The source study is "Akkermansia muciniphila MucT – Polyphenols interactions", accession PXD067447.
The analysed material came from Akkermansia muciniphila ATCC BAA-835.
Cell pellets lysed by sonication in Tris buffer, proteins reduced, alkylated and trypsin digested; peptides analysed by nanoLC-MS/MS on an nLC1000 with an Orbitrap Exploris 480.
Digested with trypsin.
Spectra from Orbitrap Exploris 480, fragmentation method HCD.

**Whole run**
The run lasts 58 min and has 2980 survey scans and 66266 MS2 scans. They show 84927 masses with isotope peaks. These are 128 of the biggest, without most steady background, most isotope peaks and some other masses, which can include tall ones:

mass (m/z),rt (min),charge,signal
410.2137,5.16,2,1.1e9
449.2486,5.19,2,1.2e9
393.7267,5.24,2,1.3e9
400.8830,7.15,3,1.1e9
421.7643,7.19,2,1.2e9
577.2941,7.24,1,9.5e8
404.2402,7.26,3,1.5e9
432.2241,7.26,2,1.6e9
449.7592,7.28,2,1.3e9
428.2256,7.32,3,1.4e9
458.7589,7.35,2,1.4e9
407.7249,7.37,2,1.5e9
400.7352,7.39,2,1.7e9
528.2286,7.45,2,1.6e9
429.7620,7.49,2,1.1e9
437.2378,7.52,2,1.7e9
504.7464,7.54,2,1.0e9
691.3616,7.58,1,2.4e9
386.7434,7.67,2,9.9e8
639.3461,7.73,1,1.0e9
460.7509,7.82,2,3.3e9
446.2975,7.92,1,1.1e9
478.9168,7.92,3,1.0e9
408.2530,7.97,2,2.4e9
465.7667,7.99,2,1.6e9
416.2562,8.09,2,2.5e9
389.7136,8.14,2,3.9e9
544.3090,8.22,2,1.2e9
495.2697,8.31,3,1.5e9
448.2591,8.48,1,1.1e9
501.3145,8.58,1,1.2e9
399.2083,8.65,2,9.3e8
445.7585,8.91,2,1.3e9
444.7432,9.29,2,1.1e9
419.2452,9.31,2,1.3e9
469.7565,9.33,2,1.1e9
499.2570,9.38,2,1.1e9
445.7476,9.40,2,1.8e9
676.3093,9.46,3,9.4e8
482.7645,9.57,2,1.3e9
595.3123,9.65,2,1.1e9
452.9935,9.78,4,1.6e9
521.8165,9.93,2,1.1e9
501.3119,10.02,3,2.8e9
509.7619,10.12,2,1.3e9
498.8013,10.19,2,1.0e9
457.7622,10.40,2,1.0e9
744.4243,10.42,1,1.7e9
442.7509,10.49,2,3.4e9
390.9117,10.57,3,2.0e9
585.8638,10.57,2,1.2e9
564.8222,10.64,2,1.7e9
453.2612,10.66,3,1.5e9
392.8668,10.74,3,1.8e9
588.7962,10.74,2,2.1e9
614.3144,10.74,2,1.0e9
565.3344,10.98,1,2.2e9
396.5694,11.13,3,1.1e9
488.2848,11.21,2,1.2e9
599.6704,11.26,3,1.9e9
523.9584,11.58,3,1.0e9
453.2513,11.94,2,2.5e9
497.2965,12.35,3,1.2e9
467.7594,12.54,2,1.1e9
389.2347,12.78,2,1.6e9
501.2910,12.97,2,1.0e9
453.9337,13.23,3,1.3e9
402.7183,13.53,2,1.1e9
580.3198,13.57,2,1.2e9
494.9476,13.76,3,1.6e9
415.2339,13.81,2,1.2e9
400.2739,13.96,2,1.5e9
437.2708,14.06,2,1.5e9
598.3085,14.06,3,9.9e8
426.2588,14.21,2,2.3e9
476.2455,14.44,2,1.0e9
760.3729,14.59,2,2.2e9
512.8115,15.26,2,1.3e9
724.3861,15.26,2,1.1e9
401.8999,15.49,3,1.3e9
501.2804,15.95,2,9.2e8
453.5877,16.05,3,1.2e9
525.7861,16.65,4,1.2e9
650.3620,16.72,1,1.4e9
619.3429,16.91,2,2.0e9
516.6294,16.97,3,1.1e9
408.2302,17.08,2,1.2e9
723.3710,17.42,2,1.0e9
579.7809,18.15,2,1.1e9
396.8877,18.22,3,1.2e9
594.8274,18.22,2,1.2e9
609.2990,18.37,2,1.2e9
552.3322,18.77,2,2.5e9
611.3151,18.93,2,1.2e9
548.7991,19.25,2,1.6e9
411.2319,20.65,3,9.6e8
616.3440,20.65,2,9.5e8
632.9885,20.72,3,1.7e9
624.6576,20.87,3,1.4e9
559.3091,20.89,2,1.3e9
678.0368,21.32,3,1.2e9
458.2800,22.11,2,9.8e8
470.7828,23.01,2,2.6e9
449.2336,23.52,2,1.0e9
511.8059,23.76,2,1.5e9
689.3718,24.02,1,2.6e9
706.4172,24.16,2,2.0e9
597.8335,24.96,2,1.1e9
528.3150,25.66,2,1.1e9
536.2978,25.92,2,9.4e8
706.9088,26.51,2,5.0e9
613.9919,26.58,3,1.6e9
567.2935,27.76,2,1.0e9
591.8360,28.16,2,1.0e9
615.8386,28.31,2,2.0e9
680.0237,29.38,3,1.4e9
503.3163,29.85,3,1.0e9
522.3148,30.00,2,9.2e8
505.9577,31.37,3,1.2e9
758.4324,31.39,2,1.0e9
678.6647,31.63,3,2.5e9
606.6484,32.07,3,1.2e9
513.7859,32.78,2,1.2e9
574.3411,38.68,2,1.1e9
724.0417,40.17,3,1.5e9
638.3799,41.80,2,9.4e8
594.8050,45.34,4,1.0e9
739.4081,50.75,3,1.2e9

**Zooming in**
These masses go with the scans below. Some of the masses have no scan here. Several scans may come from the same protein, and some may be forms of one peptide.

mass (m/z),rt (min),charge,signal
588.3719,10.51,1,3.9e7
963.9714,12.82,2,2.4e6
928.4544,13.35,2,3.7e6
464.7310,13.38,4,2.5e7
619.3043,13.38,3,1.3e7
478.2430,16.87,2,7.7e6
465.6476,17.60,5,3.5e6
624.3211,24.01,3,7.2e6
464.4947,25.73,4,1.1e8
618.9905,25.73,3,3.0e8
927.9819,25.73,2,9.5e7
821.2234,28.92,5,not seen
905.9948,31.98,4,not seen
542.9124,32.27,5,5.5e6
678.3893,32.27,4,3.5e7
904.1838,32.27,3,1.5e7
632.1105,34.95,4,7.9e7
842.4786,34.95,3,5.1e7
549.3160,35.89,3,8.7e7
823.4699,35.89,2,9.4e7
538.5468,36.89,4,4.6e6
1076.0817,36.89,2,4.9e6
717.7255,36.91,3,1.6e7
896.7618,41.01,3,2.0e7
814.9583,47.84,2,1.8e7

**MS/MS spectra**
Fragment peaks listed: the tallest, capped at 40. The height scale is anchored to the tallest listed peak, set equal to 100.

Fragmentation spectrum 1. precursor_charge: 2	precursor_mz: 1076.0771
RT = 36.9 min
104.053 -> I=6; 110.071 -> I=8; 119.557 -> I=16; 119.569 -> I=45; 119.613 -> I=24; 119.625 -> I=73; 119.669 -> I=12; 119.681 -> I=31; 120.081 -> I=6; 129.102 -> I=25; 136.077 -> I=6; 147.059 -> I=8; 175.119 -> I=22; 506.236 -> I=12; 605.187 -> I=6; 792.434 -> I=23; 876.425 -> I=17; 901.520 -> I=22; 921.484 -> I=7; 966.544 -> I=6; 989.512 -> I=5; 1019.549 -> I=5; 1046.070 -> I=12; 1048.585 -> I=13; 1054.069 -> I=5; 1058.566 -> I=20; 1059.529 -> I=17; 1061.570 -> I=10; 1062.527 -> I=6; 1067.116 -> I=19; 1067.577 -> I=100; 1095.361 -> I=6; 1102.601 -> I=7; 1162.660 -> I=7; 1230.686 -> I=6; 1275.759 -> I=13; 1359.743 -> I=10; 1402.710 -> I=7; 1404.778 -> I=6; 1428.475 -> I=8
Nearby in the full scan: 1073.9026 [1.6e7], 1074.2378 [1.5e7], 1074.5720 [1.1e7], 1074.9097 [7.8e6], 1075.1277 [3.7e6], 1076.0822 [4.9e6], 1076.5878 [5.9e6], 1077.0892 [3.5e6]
Fragment annotation:
y1	175.119
y7	792.434
y8	921.484
y10	1162.660
y11	1275.759
y12	1404.778
y15^2	901.520
b4	506.236
b7	876.425
b8	989.512
b9	1102.601
b10	1230.686
b11	1359.743
p-NH3^2	1067.577
imm F	120.081
imm Y	136.077
Hits:
  GYERQIEILKEFGVNSIR | 0.90
Source protein: Glycoside hydrolase family 2 sugar binding (Amuc_0290, B2UMS6)

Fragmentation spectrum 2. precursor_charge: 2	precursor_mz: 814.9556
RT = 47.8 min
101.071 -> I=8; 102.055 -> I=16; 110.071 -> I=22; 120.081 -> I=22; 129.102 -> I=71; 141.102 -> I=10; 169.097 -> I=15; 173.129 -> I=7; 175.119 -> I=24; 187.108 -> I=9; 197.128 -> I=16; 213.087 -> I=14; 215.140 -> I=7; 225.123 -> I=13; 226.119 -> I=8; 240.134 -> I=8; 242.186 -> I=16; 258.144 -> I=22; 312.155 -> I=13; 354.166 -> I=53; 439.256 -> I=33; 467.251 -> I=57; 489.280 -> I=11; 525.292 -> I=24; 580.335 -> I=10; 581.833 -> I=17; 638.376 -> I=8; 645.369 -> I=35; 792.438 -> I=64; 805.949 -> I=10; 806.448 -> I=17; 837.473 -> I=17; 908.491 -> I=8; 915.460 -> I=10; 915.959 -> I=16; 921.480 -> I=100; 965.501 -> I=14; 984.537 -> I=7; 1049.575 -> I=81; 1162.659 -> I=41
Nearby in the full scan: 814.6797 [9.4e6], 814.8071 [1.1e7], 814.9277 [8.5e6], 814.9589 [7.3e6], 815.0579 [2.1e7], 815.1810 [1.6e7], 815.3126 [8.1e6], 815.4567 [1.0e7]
Relative to scan 1, this peptide measures about 522.24 Da lighter. Shared peaks include scan 1's y1, y7, y8 and y10.
Fragment annotation:
y1	175.119
y4	489.280
y6	645.369
y7	792.438
y8	921.480
y9	1049.575
y9^2	525.292
y10	1162.659
y10^2	581.833
y11^2	638.376
b2	225.123
b3	354.166
b4	467.251
b5	580.335
b7	837.473
b8	984.537
a2	197.128
a4	439.256
p-H2O^2	805.949
p-NH3^2	806.448
internal KE-H2O	240.134
internal LK	242.186
internal KE	258.144
imm Q	101.071
imm E	102.055
imm F	120.081
Hits:
  [Gln->pyro-Glu]-QIEILKEFGVNSIR | 0.99
Source protein: Glycoside hydrolase family 2 sugar binding (Amuc_0290, B2UMS6)

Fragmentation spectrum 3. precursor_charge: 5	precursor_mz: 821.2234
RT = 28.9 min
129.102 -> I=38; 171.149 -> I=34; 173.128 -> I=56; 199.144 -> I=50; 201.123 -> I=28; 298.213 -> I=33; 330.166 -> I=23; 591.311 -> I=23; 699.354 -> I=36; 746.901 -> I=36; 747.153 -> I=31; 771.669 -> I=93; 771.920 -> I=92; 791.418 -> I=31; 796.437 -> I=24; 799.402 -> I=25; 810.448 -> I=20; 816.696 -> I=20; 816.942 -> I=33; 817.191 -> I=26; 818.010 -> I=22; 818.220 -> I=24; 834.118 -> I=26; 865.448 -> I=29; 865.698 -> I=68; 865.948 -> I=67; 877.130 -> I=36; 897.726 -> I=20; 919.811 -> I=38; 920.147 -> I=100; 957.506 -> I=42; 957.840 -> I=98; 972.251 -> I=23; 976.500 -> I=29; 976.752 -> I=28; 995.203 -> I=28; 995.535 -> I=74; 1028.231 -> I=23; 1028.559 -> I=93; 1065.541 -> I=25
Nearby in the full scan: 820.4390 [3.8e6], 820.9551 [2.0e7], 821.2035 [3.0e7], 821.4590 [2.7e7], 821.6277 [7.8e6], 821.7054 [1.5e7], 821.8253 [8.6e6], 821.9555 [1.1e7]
Fragment annotation:
y7	699.354
b2	201.123
b3	330.166
a2	173.128
Hits:
  TVEWKPTGFYLNGERVQLKGVCQHHDLGPLGSAAHTR | 0.60
Source protein: Glycoside hydrolase family 2 sugar binding (Amuc_0290, B2UMS6), if the peptide is right

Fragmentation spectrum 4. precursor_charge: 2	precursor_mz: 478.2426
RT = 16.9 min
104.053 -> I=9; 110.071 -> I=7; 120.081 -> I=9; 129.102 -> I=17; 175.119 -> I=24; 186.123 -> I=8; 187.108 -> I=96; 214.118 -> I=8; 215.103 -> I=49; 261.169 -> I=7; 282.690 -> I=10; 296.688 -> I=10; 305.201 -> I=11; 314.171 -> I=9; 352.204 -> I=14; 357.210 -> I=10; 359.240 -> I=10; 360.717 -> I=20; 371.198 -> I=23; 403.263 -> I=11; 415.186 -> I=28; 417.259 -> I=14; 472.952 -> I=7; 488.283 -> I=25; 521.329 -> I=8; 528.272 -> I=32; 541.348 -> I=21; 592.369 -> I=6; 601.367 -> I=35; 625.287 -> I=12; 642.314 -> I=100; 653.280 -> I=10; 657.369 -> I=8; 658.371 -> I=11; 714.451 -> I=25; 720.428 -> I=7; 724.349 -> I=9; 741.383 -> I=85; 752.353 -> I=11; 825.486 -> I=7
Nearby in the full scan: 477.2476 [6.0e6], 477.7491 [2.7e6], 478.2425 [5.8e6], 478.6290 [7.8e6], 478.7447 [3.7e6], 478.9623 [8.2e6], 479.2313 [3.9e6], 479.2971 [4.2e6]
Fragment annotation:
y1	175.119
y3	415.186
y4	528.272
y5	642.314
y6	741.383
y6^2	371.198
b2	215.103
b3	314.171
y5-NH3	625.287
y6-NH3	724.349
a2	187.108
internal VN-CO	186.123
internal VN	214.118
imm H	110.071
Hits:
  DVVNLCHR | 0.99
Source protein: Glycoside hydrolase family 2 sugar binding (Amuc_0290, B2UMS6)
Apparently also in the isolation window: KRVHAQLLEALR, charge 3, m/z 478.63; its peaks: y3 359.240, y4 488.283, b4 521.329, b5 592.369, y5 601.367, y6 714.451, b6 720.428

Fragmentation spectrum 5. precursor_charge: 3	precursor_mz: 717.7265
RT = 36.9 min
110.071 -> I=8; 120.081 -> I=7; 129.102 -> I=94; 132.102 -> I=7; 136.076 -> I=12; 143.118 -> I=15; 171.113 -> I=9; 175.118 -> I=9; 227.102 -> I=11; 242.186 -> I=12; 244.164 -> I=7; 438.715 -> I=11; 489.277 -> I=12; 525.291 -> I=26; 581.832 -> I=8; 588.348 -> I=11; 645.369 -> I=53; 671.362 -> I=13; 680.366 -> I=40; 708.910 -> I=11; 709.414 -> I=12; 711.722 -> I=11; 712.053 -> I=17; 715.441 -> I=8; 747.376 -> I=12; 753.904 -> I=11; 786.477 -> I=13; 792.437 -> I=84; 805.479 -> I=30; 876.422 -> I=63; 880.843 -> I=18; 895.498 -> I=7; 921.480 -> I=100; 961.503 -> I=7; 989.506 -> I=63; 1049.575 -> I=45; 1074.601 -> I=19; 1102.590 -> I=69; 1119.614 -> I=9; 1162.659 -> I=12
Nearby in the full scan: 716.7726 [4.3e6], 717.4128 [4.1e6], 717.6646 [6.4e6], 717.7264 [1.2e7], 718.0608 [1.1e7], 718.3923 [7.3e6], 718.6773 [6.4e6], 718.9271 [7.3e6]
Same neutral mass as scan 1, in a different charge state and at about the same time. Shared peaks include that scan's b7, b8, b9, y1, y7, y8 and y10.
Fragment annotation:
y1	175.118
y4	489.277
y5	588.348
y6	645.369
y7	792.437
y8	921.480
y9	1049.575
y9^2	525.291
y10	1162.659
y10^2	581.832
b6	747.376
b7	876.422
b7^2	438.715
b8	989.506
b9	1102.590
b11^2	680.366
b12^2	753.904
b11-H2O^2	671.362
a9	1074.601
p-H2O^3	711.722
p-NH3^3	712.053
internal LK	242.186
imm F	120.081
imm Y	136.076
Hits:
  GYERQIEILKEFGVNSIR | 0.99
Source protein: Glycoside hydrolase family 2 sugar binding (Amuc_0290, B2UMS6)

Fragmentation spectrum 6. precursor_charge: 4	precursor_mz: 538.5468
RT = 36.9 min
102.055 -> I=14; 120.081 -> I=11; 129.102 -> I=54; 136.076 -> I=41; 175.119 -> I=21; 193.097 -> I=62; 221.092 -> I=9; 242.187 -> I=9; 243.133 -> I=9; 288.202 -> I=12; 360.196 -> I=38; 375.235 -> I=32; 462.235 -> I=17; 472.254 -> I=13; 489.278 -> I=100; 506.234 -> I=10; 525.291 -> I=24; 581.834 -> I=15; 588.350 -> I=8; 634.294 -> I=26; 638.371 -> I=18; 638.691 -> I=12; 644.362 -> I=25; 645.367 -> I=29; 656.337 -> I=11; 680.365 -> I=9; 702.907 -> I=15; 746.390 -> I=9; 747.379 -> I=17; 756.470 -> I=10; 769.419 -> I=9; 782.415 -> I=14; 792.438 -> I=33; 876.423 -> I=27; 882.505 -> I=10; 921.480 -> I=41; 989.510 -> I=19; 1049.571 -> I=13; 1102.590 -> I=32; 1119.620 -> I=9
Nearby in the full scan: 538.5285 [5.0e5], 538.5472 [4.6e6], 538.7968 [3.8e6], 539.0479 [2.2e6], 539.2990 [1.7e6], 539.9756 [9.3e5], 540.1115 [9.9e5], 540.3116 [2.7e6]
Same neutral mass as scan 5, in a different charge state and at about the same time. Recurring here: scan 5's y4, y5, y6, y7, y8, y9, y9^2 and y10^2.
Fragment annotation:
y1	175.119
y2	288.202
y3	375.235
y4	489.278
y5	588.350
y6	645.367
y7	792.438
y8	921.480
y9	1049.571
y9^2	525.291
y10^2	581.834
y11^2	638.371
y16^3	644.362
b2	221.092
b4	506.234
b5	634.294
b6	747.379
b7	876.423
b8	989.510
b9	1102.590
b11^2	680.365
b13^2	782.415
y4-NH3	472.254
a2	193.097
internal LK	242.187
internal IE	243.133
internal KEFG	462.235
imm E	102.055
imm F	120.081
imm Y	136.076
Hits:
  GYERQIEILKEFGVNSIR | 0.99
Source protein: Glycoside hydrolase family 2 sugar binding (Amuc_0290, B2UMS6)

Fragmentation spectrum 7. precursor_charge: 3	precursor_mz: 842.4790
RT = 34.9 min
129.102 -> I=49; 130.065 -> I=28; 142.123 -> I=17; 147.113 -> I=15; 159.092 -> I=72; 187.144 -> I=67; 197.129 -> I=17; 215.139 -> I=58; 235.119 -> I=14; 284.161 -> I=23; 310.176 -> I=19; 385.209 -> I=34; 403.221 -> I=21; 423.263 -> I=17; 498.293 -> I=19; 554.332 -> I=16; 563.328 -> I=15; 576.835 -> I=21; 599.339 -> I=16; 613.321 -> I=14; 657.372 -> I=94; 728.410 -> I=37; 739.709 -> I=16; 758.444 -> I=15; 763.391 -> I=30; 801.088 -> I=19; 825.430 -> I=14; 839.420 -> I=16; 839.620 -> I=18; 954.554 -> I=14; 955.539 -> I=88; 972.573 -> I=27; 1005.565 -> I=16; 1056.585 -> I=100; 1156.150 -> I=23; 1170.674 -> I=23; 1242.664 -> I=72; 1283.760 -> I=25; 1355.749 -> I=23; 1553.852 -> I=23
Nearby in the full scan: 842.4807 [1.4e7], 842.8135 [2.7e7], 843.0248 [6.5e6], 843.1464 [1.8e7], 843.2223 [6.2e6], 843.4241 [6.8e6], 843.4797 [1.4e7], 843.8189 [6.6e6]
Fragment annotation:
y1	147.113
y2	310.176
y3	423.263
y5	657.372
y6	728.410
y8	955.539
y9	1056.585
y10	1242.664
y11	1355.749
y13	1553.852
y17^2	1005.565
y20^2	1156.150
b2	215.139
b4	403.221
b9	972.573
b11	1170.674
b12	1283.760
y1-H2O	129.102
y7-NH3	825.430
y10-NH3^2	613.321
b2-H2O	197.129
b3-H2O	284.161
b4-H2O	385.209
b5-H2O	498.293
b6-H2O	599.339
b9-H2O	954.554
b11-H2O^2	576.835
a2	187.144
internal PH	235.119
imm W	159.092
Hits:
  ITSTLTLKNPTLWTLNAPHLYK | 0.99
Source protein: Glycoside hydrolase family 2 sugar binding (Amuc_0290, B2UMS6)

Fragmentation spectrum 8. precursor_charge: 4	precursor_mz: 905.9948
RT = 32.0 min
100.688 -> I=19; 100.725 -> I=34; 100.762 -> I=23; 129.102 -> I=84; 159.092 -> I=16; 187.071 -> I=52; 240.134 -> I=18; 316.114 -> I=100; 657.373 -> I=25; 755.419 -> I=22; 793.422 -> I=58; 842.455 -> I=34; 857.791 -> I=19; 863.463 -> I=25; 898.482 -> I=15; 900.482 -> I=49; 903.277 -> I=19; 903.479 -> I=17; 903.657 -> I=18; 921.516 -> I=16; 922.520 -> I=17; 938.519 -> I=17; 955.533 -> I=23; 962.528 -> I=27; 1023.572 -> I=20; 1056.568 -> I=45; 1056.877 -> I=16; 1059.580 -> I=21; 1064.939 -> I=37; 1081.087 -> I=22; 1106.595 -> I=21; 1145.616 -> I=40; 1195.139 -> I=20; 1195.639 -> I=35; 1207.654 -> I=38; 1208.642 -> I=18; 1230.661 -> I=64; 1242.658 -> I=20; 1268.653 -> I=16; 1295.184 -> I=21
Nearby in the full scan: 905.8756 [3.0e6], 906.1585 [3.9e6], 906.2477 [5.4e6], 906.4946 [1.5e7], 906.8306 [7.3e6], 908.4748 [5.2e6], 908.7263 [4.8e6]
Relative to scan 7, the neutral mass is about 1095.53 Da heavier. Recurring here: scan 7's y5, y8, y9 and y10.
Fragment annotation:
y5	657.373
y7	842.455
y8	955.533
y9	1056.568
y10	1242.658
y15^2	898.482
y29^3	1064.939
b2	187.071
b3	316.114
y1-H2O	129.102
y8-NH3	938.519
p^3	1207.654
imm W	159.092
Hits:
  GEEIPAGEKGKITSTLTLKNPTLWTLNAPHLYK | 0.90
Source protein: Glycoside hydrolase family 2 sugar binding (Amuc_0290, B2UMS6)
Apparently also in the isolation window: KQAVEDAVNEIAKITGQKPSVTYAR, charge 3, m/z 906.16; its peaks: y7 793.422, y8 921.516, y10 1106.595, b12 1268.653

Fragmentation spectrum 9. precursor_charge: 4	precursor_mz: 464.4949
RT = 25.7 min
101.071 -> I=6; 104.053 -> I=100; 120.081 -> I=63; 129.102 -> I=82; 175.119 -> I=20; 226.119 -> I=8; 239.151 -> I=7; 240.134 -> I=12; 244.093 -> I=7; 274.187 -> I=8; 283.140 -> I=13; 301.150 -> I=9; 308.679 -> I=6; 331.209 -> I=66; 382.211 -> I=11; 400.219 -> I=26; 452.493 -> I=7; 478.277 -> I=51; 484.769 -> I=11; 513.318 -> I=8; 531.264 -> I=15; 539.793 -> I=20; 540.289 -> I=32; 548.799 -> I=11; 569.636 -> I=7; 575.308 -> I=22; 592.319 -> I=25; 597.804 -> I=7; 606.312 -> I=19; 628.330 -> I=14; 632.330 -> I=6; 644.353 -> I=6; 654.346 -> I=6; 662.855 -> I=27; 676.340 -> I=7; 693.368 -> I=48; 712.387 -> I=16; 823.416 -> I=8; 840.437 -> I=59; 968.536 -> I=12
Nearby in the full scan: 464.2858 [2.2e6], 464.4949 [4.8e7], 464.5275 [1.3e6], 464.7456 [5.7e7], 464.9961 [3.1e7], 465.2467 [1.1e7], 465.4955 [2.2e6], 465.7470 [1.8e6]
Fragment annotation:
y1	175.119
y2	274.187
y3	331.209
y4	478.277
y5	592.319
y6	693.368
y7	840.437
y8	968.536
y8^2	484.769
y9^2	548.799
y10^2	606.312
y11^2	662.855
y12^2	712.387
y15^3	575.308
b5	531.264
b11^2	632.330
y6-NH3	676.340
y7-NH3	823.416
y9-H2O^2	539.793
y9-NH3^2	540.289
y10-NH3^2	597.804
y11-NH3^2	654.346
internal DQ	244.093
internal GDK	301.150
internal GDKV	400.219
imm Q	101.071
imm M	104.053
imm F	120.081
Hits:
  MGDKVIDQKFTNFGVR | 0.99
Source protein: Glycoside hydrolase family 2 sugar binding (Amuc_0290, B2UMS6)

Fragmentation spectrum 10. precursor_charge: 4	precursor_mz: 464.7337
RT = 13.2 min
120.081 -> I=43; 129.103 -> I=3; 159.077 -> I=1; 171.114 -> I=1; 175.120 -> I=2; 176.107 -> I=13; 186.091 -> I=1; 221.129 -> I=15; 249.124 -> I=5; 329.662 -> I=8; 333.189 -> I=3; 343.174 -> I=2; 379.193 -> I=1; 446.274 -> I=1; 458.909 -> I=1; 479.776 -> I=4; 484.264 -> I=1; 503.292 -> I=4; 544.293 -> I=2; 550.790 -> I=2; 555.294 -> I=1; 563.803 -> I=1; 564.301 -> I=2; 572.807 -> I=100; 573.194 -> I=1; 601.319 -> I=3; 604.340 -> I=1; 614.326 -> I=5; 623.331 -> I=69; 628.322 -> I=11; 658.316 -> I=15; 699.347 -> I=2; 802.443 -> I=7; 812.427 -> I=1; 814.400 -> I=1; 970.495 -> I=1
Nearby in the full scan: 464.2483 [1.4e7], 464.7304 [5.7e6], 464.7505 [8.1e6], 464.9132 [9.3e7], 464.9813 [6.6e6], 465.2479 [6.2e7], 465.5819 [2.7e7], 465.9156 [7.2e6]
Fragment annotation:
y1	175.120
y4	484.264
y5	555.294
y7	699.347
y8	812.427
a2	129.103
Hits:
  GVCQHHDLGPLGSAAHTR | 0.90
Source protein: Glycoside hydrolase family 2 sugar binding (Amuc_0290, B2UMS6)

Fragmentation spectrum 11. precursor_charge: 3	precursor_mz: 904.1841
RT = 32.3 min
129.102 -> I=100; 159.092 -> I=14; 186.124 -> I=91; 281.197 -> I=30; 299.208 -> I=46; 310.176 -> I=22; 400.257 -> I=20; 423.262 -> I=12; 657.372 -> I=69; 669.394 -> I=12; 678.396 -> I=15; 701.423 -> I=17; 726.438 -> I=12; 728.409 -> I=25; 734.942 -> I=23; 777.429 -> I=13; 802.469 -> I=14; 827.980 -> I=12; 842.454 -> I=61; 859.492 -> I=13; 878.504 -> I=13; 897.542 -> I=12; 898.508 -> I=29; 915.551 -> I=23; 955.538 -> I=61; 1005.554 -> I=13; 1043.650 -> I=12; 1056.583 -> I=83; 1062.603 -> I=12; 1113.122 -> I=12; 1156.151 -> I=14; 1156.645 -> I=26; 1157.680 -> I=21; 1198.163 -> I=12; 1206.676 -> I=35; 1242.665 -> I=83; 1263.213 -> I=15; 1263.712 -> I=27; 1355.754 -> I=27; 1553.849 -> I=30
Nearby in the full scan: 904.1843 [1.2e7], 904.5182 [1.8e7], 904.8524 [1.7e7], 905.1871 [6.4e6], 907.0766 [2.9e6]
Against scan 7, this peptide measures about 185.12 Da heavier. Recurring here: scan 7's y6, y8, y9, y10, y11, y13, y17^2 and y20^2. Shifted by that mass: that scan's b2 to 400.257 (b4 here), b9 to 1157.680 (b11 here).
Fragment annotation:
y2	310.176
y3	423.262
y5	657.372
y6	728.409
y7	842.454
y8	955.538
y9	1056.583
y10	1242.665
y11	1355.754
y13	1553.849
y13^2	777.429
y15^2	898.508
y17^2	1005.554
y20^2	1156.151
y21^2	1206.676
y22^2	1263.213
b2	186.124
b3	299.208
b4	400.257
b7	701.423
b8	802.469
b9	915.551
b10	1043.650
b11	1157.680
b13^2	678.396
b14^2	734.942
b15^2	827.980
b16^2	878.504
y1-H2O	129.102
y21-NH3^2	1198.163
b3-H2O	281.197
b9-H2O	897.542
b13-H2O^2	669.394
imm W	159.092
y20^2 M+1	1156.645
y22^2 M+1	1263.712
Hits:
  GKITSTLTLKNPTLWTLNAPHLYK | 0.99
Source protein: Glycoside hydrolase family 2 sugar binding (Amuc_0290, B2UMS6)

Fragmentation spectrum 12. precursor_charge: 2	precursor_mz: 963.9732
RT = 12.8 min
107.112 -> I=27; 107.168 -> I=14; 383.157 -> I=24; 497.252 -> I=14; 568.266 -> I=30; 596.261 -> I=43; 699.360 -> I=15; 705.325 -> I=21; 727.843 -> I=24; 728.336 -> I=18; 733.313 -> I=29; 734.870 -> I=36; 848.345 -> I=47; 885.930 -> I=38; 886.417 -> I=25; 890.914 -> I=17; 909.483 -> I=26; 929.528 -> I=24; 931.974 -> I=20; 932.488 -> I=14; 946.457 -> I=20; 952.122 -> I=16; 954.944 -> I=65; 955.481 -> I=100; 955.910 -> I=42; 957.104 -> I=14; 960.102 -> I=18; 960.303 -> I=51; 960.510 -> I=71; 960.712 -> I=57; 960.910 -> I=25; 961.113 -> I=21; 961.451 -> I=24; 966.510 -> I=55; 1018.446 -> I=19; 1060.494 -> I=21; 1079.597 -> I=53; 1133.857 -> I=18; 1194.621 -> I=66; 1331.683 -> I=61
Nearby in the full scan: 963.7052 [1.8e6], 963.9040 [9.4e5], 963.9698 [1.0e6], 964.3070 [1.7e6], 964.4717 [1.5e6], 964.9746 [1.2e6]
Fragment annotation:
y7	699.360
y9	909.483
y10	966.510
y11	1079.597
y12	1194.621
y13	1331.683
y14^2	734.870
y16^2	885.930
b5	596.261
b6	733.313
b7	848.345
b9	1018.446
a5	568.266
a6	705.325
Hits:
  GVC[Propionamide]QHHDLGPLGSAAHTR | 0.40
Source protein: Glycoside hydrolase family 2 sugar binding (Amuc_0290, B2UMS6), if the peptide is right

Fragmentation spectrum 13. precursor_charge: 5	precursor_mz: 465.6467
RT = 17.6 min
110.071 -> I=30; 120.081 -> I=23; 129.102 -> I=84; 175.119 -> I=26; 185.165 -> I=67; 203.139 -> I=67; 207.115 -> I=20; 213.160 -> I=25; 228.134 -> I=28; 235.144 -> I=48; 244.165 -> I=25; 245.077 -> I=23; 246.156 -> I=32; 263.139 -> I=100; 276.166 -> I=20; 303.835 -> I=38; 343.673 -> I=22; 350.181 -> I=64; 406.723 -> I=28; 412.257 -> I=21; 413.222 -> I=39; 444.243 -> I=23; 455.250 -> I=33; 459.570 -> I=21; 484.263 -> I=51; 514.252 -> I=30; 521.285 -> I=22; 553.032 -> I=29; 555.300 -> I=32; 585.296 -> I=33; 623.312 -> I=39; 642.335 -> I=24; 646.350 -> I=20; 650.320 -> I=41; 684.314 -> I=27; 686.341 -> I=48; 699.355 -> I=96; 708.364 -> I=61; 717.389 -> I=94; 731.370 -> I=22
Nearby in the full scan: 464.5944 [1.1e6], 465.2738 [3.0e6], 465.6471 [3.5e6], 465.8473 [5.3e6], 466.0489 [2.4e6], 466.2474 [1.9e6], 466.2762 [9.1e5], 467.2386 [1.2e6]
Against scan 10, this peptide measures about 468.29 Da heavier. The peaks in common include scan 10's y1, y4, y5 and y7.
Fragment annotation:
y1	175.119
y2	276.166
y3	413.222
y3^2	207.115
y4	484.263
y5	555.300
y6	642.335
y7	699.355
y7^2	350.181
y8^2	406.723
y9^2	455.250
y9^3	303.835
b2	228.134
b11^2	623.312
b13^2	708.364
imm H	110.071
Hits:
  VQLKGVCQHHDLGPLGSAAHTR | 0.99
Source protein: Glycoside hydrolase family 2 sugar binding (Amuc_0290, B2UMS6)

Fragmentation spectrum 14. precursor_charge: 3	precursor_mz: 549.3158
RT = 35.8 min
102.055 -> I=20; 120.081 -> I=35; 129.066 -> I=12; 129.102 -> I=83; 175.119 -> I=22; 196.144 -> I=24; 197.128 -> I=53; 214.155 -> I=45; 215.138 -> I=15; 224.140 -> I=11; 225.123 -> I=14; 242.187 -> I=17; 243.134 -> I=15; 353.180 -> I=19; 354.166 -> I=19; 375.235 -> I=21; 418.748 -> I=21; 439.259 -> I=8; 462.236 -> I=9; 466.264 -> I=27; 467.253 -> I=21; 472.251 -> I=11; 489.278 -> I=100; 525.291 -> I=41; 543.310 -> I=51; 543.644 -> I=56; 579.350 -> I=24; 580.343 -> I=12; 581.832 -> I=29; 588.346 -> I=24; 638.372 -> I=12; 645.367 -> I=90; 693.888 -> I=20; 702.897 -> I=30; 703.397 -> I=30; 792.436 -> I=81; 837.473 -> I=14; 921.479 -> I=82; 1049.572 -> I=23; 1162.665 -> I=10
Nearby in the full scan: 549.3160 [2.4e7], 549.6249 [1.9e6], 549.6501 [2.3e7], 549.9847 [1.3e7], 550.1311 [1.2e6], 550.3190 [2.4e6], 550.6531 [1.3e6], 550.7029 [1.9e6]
Against scan 2, the neutral mass is about 17.03 Da heavier. Shared peaks include scan 2's y6, y7, y8, y9, y9^2, y10, y10^2 and y11^2.
Fragment annotation:
y1	175.119
y3	375.235
y4	489.278
y5	588.346
y6	645.367
y7	792.436
y8	921.479
y9	1049.572
y9^2	525.291
y10	1162.665
y10^2	581.832
y11^2	638.372
y12^2	702.897
y4-NH3	472.251
y12-H2O^2	693.888
b2-H2O	224.140
b2-NH3	225.123
b3-H2O	353.180
b3-NH3	354.166
b4-H2O	466.264
b4-NH3	467.253
b5-H2O	579.350
b7-NH3	837.473
b7-H2O^2	418.748
a2	214.155
p-H2O^3	543.310
internal IE-CO	215.138
internal LK	242.187
internal IE	243.134
internal KEFG	462.236
imm E	102.055
imm F	120.081
p-H2O^3 M+1	543.644
y12^2 M+1	703.397
Hits:
  QIEILKEFGVNSIR | 0.99
Source protein: Glycoside hydrolase family 2 sugar binding (Amuc_0290, B2UMS6)

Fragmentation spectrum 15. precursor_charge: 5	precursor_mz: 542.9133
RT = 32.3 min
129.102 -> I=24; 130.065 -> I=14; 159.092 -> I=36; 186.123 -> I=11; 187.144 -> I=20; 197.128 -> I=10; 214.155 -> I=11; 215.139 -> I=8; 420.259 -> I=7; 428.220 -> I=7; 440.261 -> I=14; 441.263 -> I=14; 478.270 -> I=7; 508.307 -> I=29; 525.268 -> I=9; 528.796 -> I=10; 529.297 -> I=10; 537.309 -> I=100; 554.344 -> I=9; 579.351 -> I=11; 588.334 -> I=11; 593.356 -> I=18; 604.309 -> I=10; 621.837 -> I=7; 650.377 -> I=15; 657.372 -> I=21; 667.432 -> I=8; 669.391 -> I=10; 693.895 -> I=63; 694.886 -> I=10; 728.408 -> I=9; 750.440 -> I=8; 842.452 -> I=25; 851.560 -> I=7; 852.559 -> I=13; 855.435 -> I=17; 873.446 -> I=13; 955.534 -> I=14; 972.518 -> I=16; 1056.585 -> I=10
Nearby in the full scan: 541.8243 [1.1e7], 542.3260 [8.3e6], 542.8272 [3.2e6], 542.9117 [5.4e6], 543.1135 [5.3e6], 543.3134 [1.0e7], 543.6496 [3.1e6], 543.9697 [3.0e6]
The same neutral mass as scan 11, at another charge and at about the same time. Recurring here: that scan's b2, y5, y6, y7, y8 and y9.
Fragment annotation:
y5	657.372
y6	728.408
y7	842.452
y8	955.534
y8^2	478.270
y9	1056.585
y9^2	528.796
y10^2	621.837
b2	186.123
b6	588.334
b11^2	579.351
y1-H2O	129.102
b13-H2O^2	669.391
imm W	159.092
y9^2 M+1	529.297
Hits:
  GKITSTLTLKNPTLWTLNAPHLYK | 0.90
Source protein: Glycoside hydrolase family 2 sugar binding (Amuc_0290, B2UMS6)

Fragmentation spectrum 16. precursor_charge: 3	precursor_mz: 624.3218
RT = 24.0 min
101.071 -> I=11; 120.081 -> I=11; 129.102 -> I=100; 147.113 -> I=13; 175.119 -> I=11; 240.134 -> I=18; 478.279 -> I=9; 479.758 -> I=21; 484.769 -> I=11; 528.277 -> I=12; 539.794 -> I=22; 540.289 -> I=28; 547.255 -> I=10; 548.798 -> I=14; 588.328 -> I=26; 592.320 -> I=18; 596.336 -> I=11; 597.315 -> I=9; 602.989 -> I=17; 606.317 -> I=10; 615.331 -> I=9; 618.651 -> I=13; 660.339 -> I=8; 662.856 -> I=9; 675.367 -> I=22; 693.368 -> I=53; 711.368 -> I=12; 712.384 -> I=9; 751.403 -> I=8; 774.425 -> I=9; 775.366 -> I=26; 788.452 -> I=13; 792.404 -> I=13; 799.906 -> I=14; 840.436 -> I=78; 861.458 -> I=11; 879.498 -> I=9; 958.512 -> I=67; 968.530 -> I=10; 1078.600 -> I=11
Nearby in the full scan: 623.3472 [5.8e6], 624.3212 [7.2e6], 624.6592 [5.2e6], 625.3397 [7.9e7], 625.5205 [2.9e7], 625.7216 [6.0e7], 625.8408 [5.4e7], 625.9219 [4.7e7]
Against scan 9, the neutral mass is about 15.99 Da heavier. Shared peaks include that scan's y6, y7, y8, y8^2, y9^2, y10^2, y11^2 and y12^2. Moved by the same mass: scan 9's b5 to 547.255.
Fragment annotation:
y1	175.119
y4	478.279
y5	592.320
y6	693.368
y7	840.436
y8	968.530
y8^2	484.769
y9^2	548.798
y10^2	606.317
y11^2	662.856
y12^2	712.384
b5	547.255
b6	660.339
b7	775.366
y9-H2O^2	539.794
y9-NH3^2	540.289
b6-CH4SO	596.336
b7-CH4SO	711.368
p-CH4SO^3	602.989
p-NH3^3	618.651
imm Q	101.071
imm F	120.081
Hits:
  M[Oxidation]GDKVIDQKFTNFGVR | 0.99
Source protein: Glycoside hydrolase family 2 sugar binding (Amuc_0290, B2UMS6)

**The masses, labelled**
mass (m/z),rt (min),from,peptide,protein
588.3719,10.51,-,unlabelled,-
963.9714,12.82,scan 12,GVC[Propionamide]QHHDLGPLGSAAHTR (only a guess),"Glycoside hydrolase family 2 sugar binding (B2UMS6), if the peptide is right"
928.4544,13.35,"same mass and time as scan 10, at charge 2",GVCQHHDLGPLGSAAHTR,Glycoside hydrolase family 2 sugar binding (B2UMS6)
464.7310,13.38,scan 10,GVCQHHDLGPLGSAAHTR,Glycoside hydrolase family 2 sugar binding (B2UMS6)
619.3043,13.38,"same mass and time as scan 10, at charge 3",GVCQHHDLGPLGSAAHTR,Glycoside hydrolase family 2 sugar binding (B2UMS6)
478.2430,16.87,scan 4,DVVNLCHR,Glycoside hydrolase family 2 sugar binding (B2UMS6)
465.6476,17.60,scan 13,VQLKGVCQHHDLGPLGSAAHTR,Glycoside hydrolase family 2 sugar binding (B2UMS6)
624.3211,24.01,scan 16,M[Oxidation]GDKVIDQKFTNFGVR,Glycoside hydrolase family 2 sugar binding (B2UMS6)
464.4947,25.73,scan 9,MGDKVIDQKFTNFGVR,Glycoside hydrolase family 2 sugar binding (B2UMS6)
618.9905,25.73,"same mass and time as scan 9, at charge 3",MGDKVIDQKFTNFGVR,Glycoside hydrolase family 2 sugar binding (B2UMS6)
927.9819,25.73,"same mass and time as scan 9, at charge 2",MGDKVIDQKFTNFGVR,Glycoside hydrolase family 2 sugar binding (B2UMS6)
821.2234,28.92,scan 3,TVEWKPTGFYLNGERVQLKGVCQHHDLGPLGSAAHTR (uncertain),"Glycoside hydrolase family 2 sugar binding (B2UMS6), if the peptide is right"
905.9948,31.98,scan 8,GEEIPAGEKGKITSTLTLKNPTLWTLNAPHLYK,Glycoside hydrolase family 2 sugar binding (B2UMS6)
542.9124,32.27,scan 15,GKITSTLTLKNPTLWTLNAPHLYK,Glycoside hydrolase family 2 sugar binding (B2UMS6)
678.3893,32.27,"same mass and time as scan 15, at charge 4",GKITSTLTLKNPTLWTLNAPHLYK,Glycoside hydrolase family 2 sugar binding (B2UMS6)
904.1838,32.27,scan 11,GKITSTLTLKNPTLWTLNAPHLYK,Glycoside hydrolase family 2 sugar binding (B2UMS6)
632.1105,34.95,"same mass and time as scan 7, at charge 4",ITSTLTLKNPTLWTLNAPHLYK,Glycoside hydrolase family 2 sugar binding (B2UMS6)
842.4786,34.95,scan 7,ITSTLTLKNPTLWTLNAPHLYK,Glycoside hydrolase family 2 sugar binding (B2UMS6)
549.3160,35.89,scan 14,QIEILKEFGVNSIR,Glycoside hydrolase family 2 sugar binding (B2UMS6)
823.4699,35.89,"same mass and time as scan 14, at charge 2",QIEILKEFGVNSIR,Glycoside hydrolase family 2 sugar binding (B2UMS6)
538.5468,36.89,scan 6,GYERQIEILKEFGVNSIR,Glycoside hydrolase family 2 sugar binding (B2UMS6)
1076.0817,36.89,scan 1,GYERQIEILKEFGVNSIR,Glycoside hydrolase family 2 sugar binding (B2UMS6)
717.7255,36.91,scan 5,GYERQIEILKEFGVNSIR,Glycoside hydrolase family 2 sugar binding (B2UMS6)
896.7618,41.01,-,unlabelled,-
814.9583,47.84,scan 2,[Gln->pyro-Glu]-QIEILKEFGVNSIR,Glycoside hydrolase family 2 sugar binding (B2UMS6)

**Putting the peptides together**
- Scans 1, 2, 4, 5, 6, 7, 8, 9, 10, 11, 13, 14, 15 and 16: 9 peptides of Glycoside hydrolase family 2 sugar binding (Amuc_0290, B2UMS6). These scans cover residues 394-426, 433-448, 464-503 and 551-558 of its 986 residues. Scans 3 and 12 may belong here too.